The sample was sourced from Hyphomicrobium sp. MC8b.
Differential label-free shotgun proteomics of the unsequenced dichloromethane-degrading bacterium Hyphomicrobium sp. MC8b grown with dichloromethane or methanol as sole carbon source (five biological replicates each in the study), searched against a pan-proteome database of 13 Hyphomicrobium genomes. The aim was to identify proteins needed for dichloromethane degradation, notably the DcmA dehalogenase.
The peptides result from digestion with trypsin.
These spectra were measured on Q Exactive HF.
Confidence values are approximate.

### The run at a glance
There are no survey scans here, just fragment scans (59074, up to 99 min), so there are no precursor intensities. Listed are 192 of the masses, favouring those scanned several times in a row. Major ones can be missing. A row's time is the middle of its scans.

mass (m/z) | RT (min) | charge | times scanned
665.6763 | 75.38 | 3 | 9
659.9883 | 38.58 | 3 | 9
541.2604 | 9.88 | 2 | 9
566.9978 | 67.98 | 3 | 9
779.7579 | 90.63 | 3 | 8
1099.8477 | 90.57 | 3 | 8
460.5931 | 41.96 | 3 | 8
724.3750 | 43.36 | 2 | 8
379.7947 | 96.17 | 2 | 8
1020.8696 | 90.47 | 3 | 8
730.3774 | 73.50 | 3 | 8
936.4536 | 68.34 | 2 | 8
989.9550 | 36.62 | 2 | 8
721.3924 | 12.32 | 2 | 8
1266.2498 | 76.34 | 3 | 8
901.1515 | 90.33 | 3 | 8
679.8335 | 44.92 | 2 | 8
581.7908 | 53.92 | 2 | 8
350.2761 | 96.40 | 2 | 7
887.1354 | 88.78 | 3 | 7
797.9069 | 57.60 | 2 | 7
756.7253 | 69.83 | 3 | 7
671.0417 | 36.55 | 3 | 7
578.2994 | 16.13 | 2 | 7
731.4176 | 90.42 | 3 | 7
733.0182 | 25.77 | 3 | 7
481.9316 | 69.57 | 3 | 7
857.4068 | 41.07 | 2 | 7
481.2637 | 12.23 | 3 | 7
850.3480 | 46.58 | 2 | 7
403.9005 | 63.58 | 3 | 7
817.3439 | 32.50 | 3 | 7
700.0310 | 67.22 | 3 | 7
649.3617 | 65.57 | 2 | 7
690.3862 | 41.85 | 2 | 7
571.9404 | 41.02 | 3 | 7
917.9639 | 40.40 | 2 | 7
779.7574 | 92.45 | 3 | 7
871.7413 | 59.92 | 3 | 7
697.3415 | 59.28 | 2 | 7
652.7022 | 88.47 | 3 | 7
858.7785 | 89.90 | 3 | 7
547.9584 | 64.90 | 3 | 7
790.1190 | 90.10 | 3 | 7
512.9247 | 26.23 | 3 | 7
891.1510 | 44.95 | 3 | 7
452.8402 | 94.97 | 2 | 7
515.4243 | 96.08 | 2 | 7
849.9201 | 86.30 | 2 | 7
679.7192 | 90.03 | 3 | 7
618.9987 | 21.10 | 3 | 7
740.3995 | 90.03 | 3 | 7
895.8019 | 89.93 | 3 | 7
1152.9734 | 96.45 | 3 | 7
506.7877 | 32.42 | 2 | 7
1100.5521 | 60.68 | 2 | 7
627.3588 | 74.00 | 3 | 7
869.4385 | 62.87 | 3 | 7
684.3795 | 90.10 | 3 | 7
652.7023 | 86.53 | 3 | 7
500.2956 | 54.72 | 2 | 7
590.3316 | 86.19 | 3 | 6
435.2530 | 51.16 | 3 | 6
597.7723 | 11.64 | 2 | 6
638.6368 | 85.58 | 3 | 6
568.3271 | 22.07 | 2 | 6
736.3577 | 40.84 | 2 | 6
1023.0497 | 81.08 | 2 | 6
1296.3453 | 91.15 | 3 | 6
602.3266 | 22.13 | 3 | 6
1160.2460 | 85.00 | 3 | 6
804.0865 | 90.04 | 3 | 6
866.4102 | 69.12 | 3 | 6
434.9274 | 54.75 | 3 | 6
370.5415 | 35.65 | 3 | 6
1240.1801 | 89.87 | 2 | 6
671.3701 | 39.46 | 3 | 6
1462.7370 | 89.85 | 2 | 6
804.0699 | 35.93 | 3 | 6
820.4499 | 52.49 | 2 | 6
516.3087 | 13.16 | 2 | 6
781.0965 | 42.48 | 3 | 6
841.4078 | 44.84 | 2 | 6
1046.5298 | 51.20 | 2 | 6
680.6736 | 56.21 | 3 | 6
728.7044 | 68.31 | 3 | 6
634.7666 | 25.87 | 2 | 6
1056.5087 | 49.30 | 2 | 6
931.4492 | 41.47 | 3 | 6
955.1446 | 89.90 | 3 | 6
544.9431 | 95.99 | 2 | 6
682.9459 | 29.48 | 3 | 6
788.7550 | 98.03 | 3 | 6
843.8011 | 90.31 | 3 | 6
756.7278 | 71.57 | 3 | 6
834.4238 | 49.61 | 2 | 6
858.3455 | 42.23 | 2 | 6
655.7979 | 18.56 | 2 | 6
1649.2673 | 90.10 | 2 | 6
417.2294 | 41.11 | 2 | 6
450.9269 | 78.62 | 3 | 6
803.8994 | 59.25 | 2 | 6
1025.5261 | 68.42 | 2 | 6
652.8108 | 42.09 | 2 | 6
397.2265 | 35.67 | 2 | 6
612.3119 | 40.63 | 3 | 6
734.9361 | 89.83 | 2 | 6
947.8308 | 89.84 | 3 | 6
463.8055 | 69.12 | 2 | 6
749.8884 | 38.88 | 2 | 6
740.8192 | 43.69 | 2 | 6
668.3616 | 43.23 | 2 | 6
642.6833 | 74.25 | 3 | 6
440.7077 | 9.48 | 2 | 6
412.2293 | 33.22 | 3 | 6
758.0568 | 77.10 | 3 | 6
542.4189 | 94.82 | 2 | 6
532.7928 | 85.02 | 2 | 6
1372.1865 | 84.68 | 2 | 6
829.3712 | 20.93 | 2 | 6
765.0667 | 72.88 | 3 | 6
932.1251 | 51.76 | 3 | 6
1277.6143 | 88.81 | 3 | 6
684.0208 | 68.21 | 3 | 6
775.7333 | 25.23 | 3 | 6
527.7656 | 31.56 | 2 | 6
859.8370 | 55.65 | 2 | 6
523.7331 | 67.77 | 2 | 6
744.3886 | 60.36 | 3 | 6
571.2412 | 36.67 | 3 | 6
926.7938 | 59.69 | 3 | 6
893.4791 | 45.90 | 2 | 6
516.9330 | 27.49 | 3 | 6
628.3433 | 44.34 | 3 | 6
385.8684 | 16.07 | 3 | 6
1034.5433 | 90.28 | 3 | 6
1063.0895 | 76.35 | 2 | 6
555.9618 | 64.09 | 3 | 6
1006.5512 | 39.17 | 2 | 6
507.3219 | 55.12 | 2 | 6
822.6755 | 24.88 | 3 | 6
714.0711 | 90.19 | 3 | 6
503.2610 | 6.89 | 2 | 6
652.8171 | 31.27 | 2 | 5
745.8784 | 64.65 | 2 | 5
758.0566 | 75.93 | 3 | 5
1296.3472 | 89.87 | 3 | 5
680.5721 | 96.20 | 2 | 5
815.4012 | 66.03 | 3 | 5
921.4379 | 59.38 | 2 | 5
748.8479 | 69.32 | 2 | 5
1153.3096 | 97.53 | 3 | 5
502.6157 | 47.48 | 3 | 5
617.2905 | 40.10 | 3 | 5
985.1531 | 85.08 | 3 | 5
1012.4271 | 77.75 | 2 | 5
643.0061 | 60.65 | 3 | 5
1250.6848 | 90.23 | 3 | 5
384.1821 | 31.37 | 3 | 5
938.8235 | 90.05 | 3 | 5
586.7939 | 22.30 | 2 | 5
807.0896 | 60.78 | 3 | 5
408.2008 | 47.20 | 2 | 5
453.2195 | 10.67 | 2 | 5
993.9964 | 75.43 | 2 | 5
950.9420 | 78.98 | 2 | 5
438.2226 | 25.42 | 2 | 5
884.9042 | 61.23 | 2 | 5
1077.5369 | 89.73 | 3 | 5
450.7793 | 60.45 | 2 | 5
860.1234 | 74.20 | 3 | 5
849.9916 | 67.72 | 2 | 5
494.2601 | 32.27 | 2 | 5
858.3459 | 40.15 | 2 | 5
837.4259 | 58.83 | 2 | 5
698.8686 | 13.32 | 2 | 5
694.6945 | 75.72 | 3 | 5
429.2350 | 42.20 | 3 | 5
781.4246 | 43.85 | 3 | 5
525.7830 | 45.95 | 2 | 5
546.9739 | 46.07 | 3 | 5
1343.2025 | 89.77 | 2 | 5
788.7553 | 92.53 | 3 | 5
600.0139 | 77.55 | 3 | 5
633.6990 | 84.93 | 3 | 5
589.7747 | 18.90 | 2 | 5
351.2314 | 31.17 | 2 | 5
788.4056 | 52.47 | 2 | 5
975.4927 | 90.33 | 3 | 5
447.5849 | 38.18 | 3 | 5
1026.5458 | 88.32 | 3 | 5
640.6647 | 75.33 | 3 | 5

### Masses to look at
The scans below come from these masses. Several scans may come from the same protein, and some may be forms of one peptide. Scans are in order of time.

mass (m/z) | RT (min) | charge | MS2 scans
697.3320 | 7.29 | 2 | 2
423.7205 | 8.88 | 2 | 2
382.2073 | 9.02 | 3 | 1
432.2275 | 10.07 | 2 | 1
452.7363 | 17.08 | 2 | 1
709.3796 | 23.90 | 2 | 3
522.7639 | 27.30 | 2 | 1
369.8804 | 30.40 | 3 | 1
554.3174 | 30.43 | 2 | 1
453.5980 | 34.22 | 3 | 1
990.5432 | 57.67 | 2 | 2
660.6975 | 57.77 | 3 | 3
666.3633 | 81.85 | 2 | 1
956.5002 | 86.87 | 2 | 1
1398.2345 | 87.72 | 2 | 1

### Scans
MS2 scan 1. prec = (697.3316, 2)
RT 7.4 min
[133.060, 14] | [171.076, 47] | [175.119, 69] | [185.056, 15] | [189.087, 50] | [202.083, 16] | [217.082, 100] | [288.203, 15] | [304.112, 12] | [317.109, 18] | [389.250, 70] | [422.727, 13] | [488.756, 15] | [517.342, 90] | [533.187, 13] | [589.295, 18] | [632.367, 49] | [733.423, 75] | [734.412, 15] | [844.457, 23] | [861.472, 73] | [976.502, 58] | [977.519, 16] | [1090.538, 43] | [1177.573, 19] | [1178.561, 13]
What it could be:
- TDSNDQTDKTIR, 99%
Protein: Translation initiation factor IF-2 (infB, N0B8Q3, Hyphomicrobium denitrificans)
Assigned peaks:
y1 175.119
a2 189.087
internal SN 202.083
b2 217.082
y2 288.203
b3 304.112
internal DSN 317.109
y3 389.250
y7-17^2+ 422.727
y8^2+ 488.756
y4 517.342
b5 533.187
y10^2+ 589.295
y5 632.367
y6 733.423
y7-17 844.457
y7 861.472
y8 976.502
y9 1090.538
y10 1177.573

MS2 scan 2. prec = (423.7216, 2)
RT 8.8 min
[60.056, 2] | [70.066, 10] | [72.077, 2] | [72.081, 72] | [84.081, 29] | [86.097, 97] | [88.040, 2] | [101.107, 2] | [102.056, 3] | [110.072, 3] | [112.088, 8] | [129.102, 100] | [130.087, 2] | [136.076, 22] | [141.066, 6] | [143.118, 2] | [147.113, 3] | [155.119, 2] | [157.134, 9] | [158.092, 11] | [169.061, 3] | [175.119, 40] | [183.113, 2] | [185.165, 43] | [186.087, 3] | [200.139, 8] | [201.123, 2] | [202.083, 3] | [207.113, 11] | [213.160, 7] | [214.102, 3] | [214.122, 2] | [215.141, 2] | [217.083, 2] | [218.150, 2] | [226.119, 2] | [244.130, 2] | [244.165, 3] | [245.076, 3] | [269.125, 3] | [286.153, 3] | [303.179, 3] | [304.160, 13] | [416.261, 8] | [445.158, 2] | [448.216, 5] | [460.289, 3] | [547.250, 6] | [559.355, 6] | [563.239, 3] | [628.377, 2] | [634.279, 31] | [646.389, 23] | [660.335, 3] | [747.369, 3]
What it could be:
- VLSNEER, 95%
Protein: a variant or close relative of Translation initiation factor IF-2 (infB, N0B8Q3, Hyphomicrobium denitrificans)
Assigned peaks:
immonium V 72.081
immonium L/I 86.097
immonium E 102.056
immonium R-17 112.088
y1-17 158.092
y1 175.119
internal LS-18 183.113
a2 185.165
internal LS 201.123
internal SN 202.083
b2 213.160
y2-18 286.153
y2 304.160
y4 547.250
y5 634.279
y6 747.369

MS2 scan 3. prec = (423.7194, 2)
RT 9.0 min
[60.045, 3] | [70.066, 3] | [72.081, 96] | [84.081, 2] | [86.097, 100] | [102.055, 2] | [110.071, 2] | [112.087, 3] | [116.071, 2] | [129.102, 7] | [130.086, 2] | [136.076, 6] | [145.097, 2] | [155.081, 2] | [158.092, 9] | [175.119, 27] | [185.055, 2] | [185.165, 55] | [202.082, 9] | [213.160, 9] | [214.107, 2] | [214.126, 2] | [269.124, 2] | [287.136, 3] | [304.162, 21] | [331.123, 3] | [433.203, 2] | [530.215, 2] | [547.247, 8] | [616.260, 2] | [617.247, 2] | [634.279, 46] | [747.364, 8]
Same precursor as scan 2 and at about the same time. The peaks in common include that scan's b2, y1, y2, y4, y5 and y6.
What it could be:
- VLSNEER, 99%
Protein: a variant or close relative of Translation initiation factor IF-2 (infB, N0B8Q3, Hyphomicrobium denitrificans)
Assigned peaks:
immonium S 60.045
immonium V 72.081
immonium L/I 86.097
immonium E 102.055
immonium R-17 112.087
y1-17 158.092
y1 175.119
a2 185.165
internal SN 202.082
b2 213.160
y2-17 287.136
y2 304.162
internal SNE 331.123
y3 433.203
y4-17 530.215
y4 547.247
y5-17 617.247
y5 634.279
y6 747.364

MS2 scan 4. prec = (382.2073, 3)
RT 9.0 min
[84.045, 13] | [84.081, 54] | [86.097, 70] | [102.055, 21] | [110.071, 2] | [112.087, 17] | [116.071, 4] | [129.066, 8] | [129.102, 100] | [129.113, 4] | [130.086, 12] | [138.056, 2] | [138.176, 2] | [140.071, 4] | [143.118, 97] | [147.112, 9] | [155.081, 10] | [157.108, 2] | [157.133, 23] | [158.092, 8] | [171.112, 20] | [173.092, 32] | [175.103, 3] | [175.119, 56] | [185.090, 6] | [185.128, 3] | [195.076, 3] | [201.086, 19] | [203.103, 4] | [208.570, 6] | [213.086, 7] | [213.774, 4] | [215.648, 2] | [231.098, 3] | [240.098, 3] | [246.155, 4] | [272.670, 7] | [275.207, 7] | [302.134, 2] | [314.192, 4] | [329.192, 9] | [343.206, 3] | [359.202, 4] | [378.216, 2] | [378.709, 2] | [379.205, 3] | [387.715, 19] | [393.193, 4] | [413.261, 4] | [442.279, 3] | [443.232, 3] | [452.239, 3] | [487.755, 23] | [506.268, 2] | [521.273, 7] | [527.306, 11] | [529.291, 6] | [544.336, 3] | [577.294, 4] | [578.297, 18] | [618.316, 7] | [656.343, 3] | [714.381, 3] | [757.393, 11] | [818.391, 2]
What it could be:
- AVAETENVRR, 99%
Protein: Protein GrpE (grpE, A0A1I7NT79, Hyphomicrobium facile)
Assigned peaks:
immonium E-18 84.045
immonium E 102.055
immonium R-17 112.087
immonium R 129.113
a2 143.118
y1-18 157.108
y1-17 158.092
b2 171.112
y1 175.119
y3^2+ 215.648
y4^2+ 272.670
internal AET 302.134
y2-17 314.192
y6-18^2+ 378.709
y6-17^2+ 379.205
y6^2+ 387.715
y3-17 413.261
y7-18^2+ 443.232
y7^2+ 452.239
y8^2+ 487.755
y4-17 527.306
y4 544.336
y5-17 656.343
y6-17 757.393

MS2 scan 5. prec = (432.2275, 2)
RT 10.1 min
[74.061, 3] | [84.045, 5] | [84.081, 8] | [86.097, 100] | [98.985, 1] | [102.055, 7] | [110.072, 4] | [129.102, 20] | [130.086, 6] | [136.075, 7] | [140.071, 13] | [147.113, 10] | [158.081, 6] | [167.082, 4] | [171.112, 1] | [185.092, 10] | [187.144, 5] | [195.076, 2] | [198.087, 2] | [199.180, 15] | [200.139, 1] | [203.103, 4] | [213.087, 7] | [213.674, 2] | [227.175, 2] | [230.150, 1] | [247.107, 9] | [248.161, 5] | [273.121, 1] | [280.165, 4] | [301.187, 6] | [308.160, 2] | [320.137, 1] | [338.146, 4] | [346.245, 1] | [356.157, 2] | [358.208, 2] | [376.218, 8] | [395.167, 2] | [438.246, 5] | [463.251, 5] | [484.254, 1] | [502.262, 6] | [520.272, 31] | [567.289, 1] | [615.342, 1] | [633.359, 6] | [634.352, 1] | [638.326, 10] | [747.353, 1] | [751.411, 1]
What it could be:
- ETLGSAGTK, 98%
Protein: a variant or close relative of Translation initiation factor IF-2 (infB, N0B8Q3, Hyphomicrobium denitrificans)
Assigned peaks:
immonium T 74.061
immonium E-18 84.045
immonium K-17 84.081
immonium L/I 86.097
a1 102.055
y1-18 129.102
y1-17 130.086
y1 147.113
internal LG 171.112
a2 203.103
b2-18 213.087
y2-18 230.150
y2 248.161
internal GSAG 273.121
y4-18 358.208
y4 376.218
y5 463.251
y6-18 502.262
y6 520.272
y7-18 615.342
y7 633.359

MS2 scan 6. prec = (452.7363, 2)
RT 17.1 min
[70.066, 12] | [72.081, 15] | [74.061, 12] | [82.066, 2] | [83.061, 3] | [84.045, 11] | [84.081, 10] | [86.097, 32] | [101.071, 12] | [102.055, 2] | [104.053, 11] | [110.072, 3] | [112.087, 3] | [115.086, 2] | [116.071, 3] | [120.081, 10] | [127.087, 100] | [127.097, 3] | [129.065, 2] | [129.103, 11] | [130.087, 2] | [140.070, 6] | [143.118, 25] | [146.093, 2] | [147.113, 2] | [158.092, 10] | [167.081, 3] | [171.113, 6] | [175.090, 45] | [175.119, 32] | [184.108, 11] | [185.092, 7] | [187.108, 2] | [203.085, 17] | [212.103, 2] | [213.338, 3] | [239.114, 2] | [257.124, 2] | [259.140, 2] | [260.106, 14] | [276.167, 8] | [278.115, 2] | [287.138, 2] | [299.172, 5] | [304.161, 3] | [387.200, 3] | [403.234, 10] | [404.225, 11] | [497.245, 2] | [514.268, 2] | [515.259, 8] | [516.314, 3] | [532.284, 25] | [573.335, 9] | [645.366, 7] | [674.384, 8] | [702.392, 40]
What it could be:
- AMGIQQTR, 99%
Protein: a variant or close relative of Translation initiation factor IF-2 (infB, N0B8Q3, Hyphomicrobium denitrificans)
Assigned peaks:
immonium T 74.061
immonium Q-17 84.045
immonium L/I 86.097
immonium Q 101.071
immonium M 104.053
immonium R-17 112.087
internal GI-28 143.118
y1-17 158.092
internal GI 171.113
a2 175.090
y1 175.119
b2 203.085
internal QQ 257.124
y2-17 259.140
b3 260.106
y2 276.167
internal GIQ 299.172
y3-17 387.200
y3 404.225
y4-18 514.268
y4-17 515.259
y4 532.284
y5 645.366
y6 702.392

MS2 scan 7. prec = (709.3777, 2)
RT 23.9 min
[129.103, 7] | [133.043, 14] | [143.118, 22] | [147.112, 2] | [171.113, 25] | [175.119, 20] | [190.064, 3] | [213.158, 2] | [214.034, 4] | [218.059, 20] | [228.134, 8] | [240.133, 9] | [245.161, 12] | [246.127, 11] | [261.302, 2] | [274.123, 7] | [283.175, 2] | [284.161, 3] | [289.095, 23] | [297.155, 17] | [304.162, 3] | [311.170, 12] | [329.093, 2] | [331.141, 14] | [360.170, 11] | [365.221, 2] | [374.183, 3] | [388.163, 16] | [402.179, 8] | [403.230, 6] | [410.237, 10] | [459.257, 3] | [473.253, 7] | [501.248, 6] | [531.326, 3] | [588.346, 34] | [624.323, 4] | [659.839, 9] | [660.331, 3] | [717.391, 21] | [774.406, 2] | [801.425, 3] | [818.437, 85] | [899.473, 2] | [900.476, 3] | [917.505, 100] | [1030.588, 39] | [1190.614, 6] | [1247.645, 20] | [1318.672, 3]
What it could be:
- VAGC[Propionamide]VVTEGKVER, 75%
Protein: a variant or close relative of Translation initiation factor IF-2 (infB, N0B8Q3, Hyphomicrobium denitrificans), if the peptide is right
Assigned peaks:
a2 143.118
b2 171.113
y1 175.119
b3 228.134
internal C[Propionamide]V-28 246.127
internal C[Propionamide]V 274.123
y2 304.162
internal GC[Propionamide]V 331.141
a4 374.183
b4 402.179
y3 403.230
y8^2+ 459.257
a5 473.253
b5 501.248
y4 531.326
y5 588.346
y11^2+ 624.323
y12^2+ 659.839
y6 717.391
y7 818.437
y8-17 900.476
y8 917.505
y10 1190.614
y11 1247.645
y12 1318.672

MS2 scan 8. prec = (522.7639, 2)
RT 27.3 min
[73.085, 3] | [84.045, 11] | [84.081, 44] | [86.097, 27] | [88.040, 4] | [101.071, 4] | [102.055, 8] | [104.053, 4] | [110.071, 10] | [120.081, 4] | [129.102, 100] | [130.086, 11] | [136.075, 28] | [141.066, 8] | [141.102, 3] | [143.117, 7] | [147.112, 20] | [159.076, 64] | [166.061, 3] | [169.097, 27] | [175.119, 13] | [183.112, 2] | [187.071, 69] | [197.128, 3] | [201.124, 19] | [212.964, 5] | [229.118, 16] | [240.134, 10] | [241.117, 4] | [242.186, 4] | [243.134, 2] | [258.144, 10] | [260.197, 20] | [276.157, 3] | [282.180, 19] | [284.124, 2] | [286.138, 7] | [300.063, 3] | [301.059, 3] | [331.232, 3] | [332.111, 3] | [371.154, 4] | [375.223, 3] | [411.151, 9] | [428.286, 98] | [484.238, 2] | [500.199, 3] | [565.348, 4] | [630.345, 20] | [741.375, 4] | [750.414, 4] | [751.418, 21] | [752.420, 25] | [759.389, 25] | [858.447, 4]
What it could be:
- DAVESDPALK, 99%
Protein: Protein GrpE (grpE, A0A1I7NT79, Hyphomicrobium facile)
Assigned peaks:
immonium E-18 84.045
immonium K-17 84.081
immonium L/I 86.097
a1 88.040
immonium E 102.055
y1-18 129.102
y1-17 130.086
internal PA-28 141.102
y1 147.112
a2 159.076
internal PA 169.097
b2 187.071
internal VE-28 201.124
internal VE 229.118
y2-18 242.186
a3 258.144
y2 260.197
internal PAL 282.180
internal DPA 284.124
b3 286.138
y3 331.232
internal ESD 332.111
internal SDPA 371.154
y4 428.286
y6 630.345
y7-18 741.375
y7 759.389
y8 858.447

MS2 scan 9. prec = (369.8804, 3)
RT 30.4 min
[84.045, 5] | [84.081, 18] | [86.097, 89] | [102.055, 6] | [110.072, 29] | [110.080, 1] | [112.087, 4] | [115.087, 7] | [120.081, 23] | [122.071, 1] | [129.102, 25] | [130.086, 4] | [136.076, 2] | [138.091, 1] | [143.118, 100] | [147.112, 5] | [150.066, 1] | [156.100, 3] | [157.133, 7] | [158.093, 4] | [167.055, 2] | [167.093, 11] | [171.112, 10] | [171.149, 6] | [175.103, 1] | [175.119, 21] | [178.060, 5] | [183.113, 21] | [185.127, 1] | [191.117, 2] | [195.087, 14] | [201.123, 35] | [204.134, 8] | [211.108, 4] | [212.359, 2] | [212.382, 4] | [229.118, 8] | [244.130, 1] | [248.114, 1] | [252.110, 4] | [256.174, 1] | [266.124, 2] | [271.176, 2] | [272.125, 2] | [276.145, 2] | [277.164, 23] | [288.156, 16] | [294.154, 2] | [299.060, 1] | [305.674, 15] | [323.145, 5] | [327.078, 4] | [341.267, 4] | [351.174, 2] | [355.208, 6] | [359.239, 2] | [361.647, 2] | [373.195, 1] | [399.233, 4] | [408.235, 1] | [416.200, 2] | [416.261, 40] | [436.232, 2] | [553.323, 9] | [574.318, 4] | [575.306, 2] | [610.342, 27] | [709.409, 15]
What it could be:
- GIEVVGHGALR, 99%
Protein: Glycolate oxidase FAD binding subunit (SAMN04488557_2589, A0A1I7NLE5, Hyphomicrobium facile)
Assigned peaks:
immonium E-18 84.045
immonium L/I 86.097
immonium E 102.055
immonium H 110.072
immonium R-17 112.087
a2 143.118
internal AL-28 157.133
y1-17 158.093
internal GH-28 167.093
b2 171.112
y1 175.119
internal AL 185.127
internal GH 195.087
internal EV-28 201.123
internal EV-18 211.108
internal EV 229.118
internal GHG 252.110
internal HGA 266.124
y2-17 271.176
y5^2+ 277.164
internal VGH 294.154
y6^2+ 305.674
internal GHGA 323.145
internal VGHG 351.174
y7^2+ 355.208
y3 359.239
y4-17 399.233
y4 416.261
y5 553.323
y6 610.342
y7 709.409

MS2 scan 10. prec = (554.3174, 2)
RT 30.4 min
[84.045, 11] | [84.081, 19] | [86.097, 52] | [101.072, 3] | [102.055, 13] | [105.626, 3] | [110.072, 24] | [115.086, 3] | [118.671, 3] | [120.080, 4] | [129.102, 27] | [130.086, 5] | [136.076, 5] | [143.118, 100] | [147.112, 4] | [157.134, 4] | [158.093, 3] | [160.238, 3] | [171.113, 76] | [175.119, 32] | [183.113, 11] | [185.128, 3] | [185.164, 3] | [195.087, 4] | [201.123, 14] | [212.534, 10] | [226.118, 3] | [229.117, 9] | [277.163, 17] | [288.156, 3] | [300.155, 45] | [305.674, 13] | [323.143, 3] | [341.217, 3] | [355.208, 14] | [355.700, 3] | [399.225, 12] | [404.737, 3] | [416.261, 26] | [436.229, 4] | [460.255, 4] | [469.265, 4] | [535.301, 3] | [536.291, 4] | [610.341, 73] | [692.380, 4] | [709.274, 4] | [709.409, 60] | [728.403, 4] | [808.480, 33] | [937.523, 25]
Same neutral mass as scan 9, in a different charge state and at about the same time. Recurring here: scan 9's b2, y1, y4, y5^2+, y6, y6^2+, y7 and y7^2+.
What it could be:
- GIEVVGHGALR, 99%
Protein: Glycolate oxidase FAD binding subunit (SAMN04488557_2589, A0A1I7NLE5, Hyphomicrobium facile)
Assigned peaks:
immonium E-18 84.045
immonium L/I 86.097
immonium E 102.055
immonium H 110.072
a2 143.118
internal AL-28 157.134
y1-17 158.093
b2 171.113
y1 175.119
internal AL 185.128
internal GH 195.087
internal EV-28 201.123
internal EV 229.117
y5^2+ 277.163
b3 300.155
y6^2+ 305.674
internal GHGA 323.143
y7^2+ 355.208
b4 399.225
y4 416.261
y9-18^2+ 460.255
y9^2+ 469.265
y5-17 536.291
y6 610.341
y7 709.409
y8 808.480
y9 937.523

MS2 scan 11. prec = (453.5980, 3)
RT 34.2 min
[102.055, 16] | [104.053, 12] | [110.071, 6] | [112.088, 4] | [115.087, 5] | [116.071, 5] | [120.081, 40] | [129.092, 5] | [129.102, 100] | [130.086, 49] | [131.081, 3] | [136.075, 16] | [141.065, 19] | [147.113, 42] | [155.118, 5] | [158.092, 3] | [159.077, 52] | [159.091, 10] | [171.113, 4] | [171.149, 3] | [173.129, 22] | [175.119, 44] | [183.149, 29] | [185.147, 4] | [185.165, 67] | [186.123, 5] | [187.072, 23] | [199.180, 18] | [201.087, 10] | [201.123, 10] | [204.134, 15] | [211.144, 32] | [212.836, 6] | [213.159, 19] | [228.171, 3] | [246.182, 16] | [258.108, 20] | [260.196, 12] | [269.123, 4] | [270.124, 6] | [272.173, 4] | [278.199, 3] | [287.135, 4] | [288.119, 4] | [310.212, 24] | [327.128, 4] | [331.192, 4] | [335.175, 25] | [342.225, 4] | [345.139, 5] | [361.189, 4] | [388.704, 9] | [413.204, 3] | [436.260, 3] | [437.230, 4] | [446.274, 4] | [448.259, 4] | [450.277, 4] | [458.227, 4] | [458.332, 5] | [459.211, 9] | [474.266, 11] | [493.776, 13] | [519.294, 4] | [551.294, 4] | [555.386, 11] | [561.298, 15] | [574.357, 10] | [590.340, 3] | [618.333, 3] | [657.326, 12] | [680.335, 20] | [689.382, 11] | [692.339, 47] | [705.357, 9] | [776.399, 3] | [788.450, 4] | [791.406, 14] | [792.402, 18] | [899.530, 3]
What it could be:
- DAGRKEFPLVVK, 99%
Protein: a variant or close relative of Translation initiation factor IF-2 (infB, N0B8Q3, Hyphomicrobium denitrificans)
Assigned peaks:
immonium E 102.055
immonium R-17 112.088
immonium F 120.081
y1-18 129.102
y1-17 130.086
y1 147.113
a2 159.077
y3^2+ 173.129
b2 187.072
y2-18 228.171
y2 246.182
y5^2+ 278.199
internal PLV 310.212
internal GRK 342.225
y4 458.332
y5 555.386
b6 657.326

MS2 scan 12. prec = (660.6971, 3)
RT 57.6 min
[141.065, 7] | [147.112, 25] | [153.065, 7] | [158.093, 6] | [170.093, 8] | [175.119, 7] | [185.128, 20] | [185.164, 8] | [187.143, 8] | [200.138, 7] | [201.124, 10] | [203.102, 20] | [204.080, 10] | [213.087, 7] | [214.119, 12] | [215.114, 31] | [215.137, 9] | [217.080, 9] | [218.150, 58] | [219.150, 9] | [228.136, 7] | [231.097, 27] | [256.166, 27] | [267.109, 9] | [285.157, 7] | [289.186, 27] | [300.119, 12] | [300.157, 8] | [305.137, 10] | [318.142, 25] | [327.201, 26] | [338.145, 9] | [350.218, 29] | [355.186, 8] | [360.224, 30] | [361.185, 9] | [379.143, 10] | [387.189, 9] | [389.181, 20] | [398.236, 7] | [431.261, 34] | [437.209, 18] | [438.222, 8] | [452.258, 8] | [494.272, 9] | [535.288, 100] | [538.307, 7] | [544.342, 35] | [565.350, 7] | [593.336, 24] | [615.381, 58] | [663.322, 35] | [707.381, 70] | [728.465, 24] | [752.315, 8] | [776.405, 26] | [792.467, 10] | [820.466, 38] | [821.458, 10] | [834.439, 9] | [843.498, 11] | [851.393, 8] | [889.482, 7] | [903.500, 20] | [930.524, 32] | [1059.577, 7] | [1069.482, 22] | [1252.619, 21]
What it could be:
- LVHSGVGGITESDIALAAAAK, 99%
Protein: a variant or close relative of Translation initiation factor IF-2 (infB, N0B8Q3, Hyphomicrobium denitrificans)
Assigned peaks:
y1 147.112
internal IA 185.128
a2 185.164
internal IT-28 187.143
y2-18 200.138
y2-17 201.124
internal TE-28 203.102
internal TE-18 213.087
internal GVG 214.119
internal IT 215.137
internal ES 217.080
y2 218.150
internal GGI 228.136
internal TE 231.097
internal ALA 256.166
internal AAAA 285.157
y3 289.186
internal DIA 300.157
internal VGGI 327.201
b3 350.218
y4 360.224
internal SDIA 387.189
y5 431.261
b10-18^2+ 452.258
b5 494.272
y6 544.342
b6 593.336
y7 615.381
b8 707.381
y8 728.465
a9 792.467
b9 820.466
y9 843.498
b10-18 903.500
y10 930.524
b13 1252.619

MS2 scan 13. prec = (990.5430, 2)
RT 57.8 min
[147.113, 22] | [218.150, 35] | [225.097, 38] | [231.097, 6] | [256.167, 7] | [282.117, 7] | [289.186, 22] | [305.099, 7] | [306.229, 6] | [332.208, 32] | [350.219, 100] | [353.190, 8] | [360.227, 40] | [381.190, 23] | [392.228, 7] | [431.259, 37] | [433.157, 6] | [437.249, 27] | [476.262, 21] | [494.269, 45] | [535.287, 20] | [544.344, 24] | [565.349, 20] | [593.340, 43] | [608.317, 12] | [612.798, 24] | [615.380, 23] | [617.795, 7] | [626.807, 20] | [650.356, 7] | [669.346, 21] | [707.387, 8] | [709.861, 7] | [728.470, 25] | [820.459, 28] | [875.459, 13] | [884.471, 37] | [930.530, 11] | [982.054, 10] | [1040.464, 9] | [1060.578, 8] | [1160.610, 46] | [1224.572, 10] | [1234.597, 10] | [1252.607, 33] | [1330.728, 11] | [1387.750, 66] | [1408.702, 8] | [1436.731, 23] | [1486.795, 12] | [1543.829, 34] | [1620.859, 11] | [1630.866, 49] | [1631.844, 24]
Same neutral mass as scan 12, at another charge and at about the same time. The peaks in common include that scan's y2, y3, y4, y5, y6, y7, y8 and y10.
What it could be:
- LVHSGVGGITESDIALAAAAK, 99%
Protein: a variant or close relative of Translation initiation factor IF-2 (infB, N0B8Q3, Hyphomicrobium denitrificans)
Assigned peaks:
y1 147.113
y2 218.150
internal HS 225.097
internal TE 231.097
internal ALA 256.167
internal HSG 282.117
y3 289.186
b3-18 332.208
b3 350.219
y4 360.227
internal VHSG 381.190
y5 431.259
internal TESD 433.157
b4 437.249
b5-18 476.262
b5 494.269
y6 544.344
b6 593.340
y7 615.380
b13-18^2+ 617.795
b13^2+ 626.807
b7 650.356
b8 707.387
b15-18^2+ 709.861
y8 728.470
b9 820.459
y19-18^2+ 875.459
y19^2+ 884.471
y10 930.530
y12 1160.610
b13-18 1234.597
b13 1252.607
y14 1330.728
y15 1387.750
b15 1436.731
y16 1486.795
y17 1543.829
b17 1620.859
y18 1630.866

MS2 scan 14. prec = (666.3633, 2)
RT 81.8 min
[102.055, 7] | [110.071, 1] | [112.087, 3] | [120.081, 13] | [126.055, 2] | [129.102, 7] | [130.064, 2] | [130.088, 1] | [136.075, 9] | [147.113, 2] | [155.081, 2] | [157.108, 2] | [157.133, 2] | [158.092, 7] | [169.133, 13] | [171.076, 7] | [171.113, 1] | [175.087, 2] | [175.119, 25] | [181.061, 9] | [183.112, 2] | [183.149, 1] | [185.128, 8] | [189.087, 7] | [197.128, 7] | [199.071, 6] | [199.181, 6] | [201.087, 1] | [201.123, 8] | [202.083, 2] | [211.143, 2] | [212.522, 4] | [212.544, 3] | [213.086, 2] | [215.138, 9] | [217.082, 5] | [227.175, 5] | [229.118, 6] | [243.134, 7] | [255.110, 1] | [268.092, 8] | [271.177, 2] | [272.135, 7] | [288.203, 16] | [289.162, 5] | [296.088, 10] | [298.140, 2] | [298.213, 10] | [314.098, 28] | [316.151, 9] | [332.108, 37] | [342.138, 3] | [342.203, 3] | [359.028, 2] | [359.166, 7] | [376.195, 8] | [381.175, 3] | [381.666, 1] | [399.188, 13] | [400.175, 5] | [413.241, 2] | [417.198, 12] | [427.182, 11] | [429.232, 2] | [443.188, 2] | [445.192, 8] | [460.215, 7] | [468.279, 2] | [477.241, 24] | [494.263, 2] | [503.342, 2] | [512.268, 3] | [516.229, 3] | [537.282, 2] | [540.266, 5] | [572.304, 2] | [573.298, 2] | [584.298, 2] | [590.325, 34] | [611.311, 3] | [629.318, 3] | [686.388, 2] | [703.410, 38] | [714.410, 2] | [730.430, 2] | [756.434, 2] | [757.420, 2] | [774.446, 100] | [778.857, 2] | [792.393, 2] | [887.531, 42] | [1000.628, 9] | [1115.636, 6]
What it could be:
- ESDLLALLTNSR, 98%
Assigned peaks:
a1 102.055
immonium R-17 112.087
y1-18 157.108
internal LA-28 157.133
y1-17 158.092
y1 175.119
internal LA 185.128
a2 189.087
internal LT-18 197.128
b2-18 199.071
internal LL-28 199.181
internal DL-28 201.123
internal NS 202.083
internal LT 215.138
b2 217.082
internal LL 227.175
internal DL 229.118
internal SDL-18 298.140
internal LLA 298.213
b3-18 314.098
internal SDL 316.151
b3 332.108
internal DLL 342.203
y3-17 359.166
y3 376.195
internal DLLA 413.241
a4 417.198
b4-18 427.182
internal SDLL 429.232
b4 445.192
y4-17 460.215
y4 477.241
b5-18 540.266
y5-17 573.298
y5 590.325
b6 629.318
y6-17 686.388
y6 703.410
y7-18 756.434
y7-17 757.420
y7 774.446
y8 887.531
y10 1115.636

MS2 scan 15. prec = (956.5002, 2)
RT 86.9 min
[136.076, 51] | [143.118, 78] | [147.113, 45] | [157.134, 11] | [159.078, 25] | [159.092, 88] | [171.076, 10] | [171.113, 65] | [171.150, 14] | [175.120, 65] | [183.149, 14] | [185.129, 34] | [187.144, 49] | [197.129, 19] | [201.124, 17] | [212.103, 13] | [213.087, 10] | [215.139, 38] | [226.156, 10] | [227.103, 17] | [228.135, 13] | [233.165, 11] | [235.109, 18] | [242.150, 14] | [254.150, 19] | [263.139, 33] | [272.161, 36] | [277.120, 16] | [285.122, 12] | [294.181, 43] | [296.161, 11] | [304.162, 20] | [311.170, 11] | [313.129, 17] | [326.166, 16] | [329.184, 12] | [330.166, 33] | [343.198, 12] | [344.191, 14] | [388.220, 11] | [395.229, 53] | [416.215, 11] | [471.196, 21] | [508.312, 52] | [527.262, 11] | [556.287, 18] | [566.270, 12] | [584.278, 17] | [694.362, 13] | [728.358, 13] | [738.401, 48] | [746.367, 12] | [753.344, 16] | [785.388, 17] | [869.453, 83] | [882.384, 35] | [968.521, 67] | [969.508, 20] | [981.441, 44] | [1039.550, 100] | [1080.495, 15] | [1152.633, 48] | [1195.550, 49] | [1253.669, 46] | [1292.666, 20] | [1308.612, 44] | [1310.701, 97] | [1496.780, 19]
What it could be:
- GLTGSWGTLAVMTE[Methyl]VTFK, 40%
Protein: Glycolate oxidase FAD binding subunit (SAMN04488557_2589, A0A1I7NLE5, Hyphomicrobium facile), if the peptide is right
Assigned peaks:
a2 143.118
y1 147.113
internal LA-28 157.134
internal TG 159.078
immonium W 159.092
b2 171.113
internal LA 185.129
internal LT-28 187.144
internal LT-18 197.129
internal VT 201.124
internal LT 215.139
b3-18 254.150
b3 272.161
y2 294.181
b4-18 311.170
b4 329.184
internal GTLA 343.198
a5 388.220
y3 395.229
b5 416.215
b6-18 584.278
y6 738.401
y8 968.521
y9 1039.550
y10 1152.633
y12 1310.701
y13 1496.780

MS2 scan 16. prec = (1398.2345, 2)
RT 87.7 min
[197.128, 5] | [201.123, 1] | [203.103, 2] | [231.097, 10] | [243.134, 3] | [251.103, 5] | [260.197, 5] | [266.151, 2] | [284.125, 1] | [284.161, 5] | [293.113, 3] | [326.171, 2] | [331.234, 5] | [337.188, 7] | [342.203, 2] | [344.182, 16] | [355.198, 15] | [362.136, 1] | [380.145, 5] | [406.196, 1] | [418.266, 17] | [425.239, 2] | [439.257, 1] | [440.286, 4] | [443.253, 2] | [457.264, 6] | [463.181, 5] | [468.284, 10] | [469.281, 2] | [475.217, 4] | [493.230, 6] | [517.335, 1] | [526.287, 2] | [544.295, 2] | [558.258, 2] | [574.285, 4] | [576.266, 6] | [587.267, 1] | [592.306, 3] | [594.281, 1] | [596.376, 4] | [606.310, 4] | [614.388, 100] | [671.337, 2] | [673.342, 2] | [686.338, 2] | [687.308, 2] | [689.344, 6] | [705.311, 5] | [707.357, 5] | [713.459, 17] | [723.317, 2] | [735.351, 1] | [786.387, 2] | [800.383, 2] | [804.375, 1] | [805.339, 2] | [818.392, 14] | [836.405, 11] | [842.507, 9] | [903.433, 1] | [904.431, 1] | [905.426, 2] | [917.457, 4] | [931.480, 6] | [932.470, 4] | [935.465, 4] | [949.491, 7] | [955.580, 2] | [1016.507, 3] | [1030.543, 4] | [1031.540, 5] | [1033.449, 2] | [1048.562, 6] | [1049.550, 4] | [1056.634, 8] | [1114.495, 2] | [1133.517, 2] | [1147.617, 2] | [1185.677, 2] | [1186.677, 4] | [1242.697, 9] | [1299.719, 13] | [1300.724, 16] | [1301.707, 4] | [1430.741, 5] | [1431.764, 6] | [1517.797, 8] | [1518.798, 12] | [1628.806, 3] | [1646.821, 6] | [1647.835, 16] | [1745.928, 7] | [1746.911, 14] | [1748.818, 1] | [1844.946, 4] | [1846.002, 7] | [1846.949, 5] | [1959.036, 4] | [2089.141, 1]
What it could be: unknown

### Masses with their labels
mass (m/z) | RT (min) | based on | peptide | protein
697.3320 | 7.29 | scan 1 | TDSNDQTDKTIR | infB
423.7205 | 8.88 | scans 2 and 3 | VLSNEER | a variant or close relative of infB
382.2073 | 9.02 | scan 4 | AVAETENVRR | grpE
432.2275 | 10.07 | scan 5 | ETLGSAGTK | a variant or close relative of infB
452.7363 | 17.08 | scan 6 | AMGIQQTR | a variant or close relative of infB
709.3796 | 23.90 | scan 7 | VAGC[Propionamide]VVTEGKVER (uncertain) | a variant or close relative of infB, if the peptide is right
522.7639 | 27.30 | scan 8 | DAVESDPALK | grpE
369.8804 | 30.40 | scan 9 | GIEVVGHGALR | Glycolate oxidase FAD binding subunit (A0A1I7NLE5)
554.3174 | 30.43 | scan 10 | GIEVVGHGALR | Glycolate oxidase FAD binding subunit (A0A1I7NLE5)
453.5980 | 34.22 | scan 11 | DAGRKEFPLVVK | a variant or close relative of infB
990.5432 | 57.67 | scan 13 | LVHSGVGGITESDIALAAAAK | a variant or close relative of infB
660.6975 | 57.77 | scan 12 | LVHSGVGGITESDIALAAAAK | a variant or close relative of infB
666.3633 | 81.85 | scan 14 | ESDLLALLTNSR | -
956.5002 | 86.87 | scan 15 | GLTGSWGTLAVMTE[Methyl]VTFK (only a guess) | Glycolate oxidase FAD binding subunit (A0A1I7NLE5), if the peptide is right
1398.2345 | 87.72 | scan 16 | unknown | -

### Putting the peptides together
- Scans 1, 2, 3, 5, 6, 11, 12 and 13: 6 peptides of Translation initiation factor IF-2 (infB, N0B8Q3, Hyphomicrobium denitrificans) or of its close relatives. Scan 7 may belong here too.
- Scans 4 and 8: 2 peptides of Protein GrpE (grpE, A0A1I7NT79, Hyphomicrobium facile). These scans cover residues 60-69 and 107-116 of its 217 residues.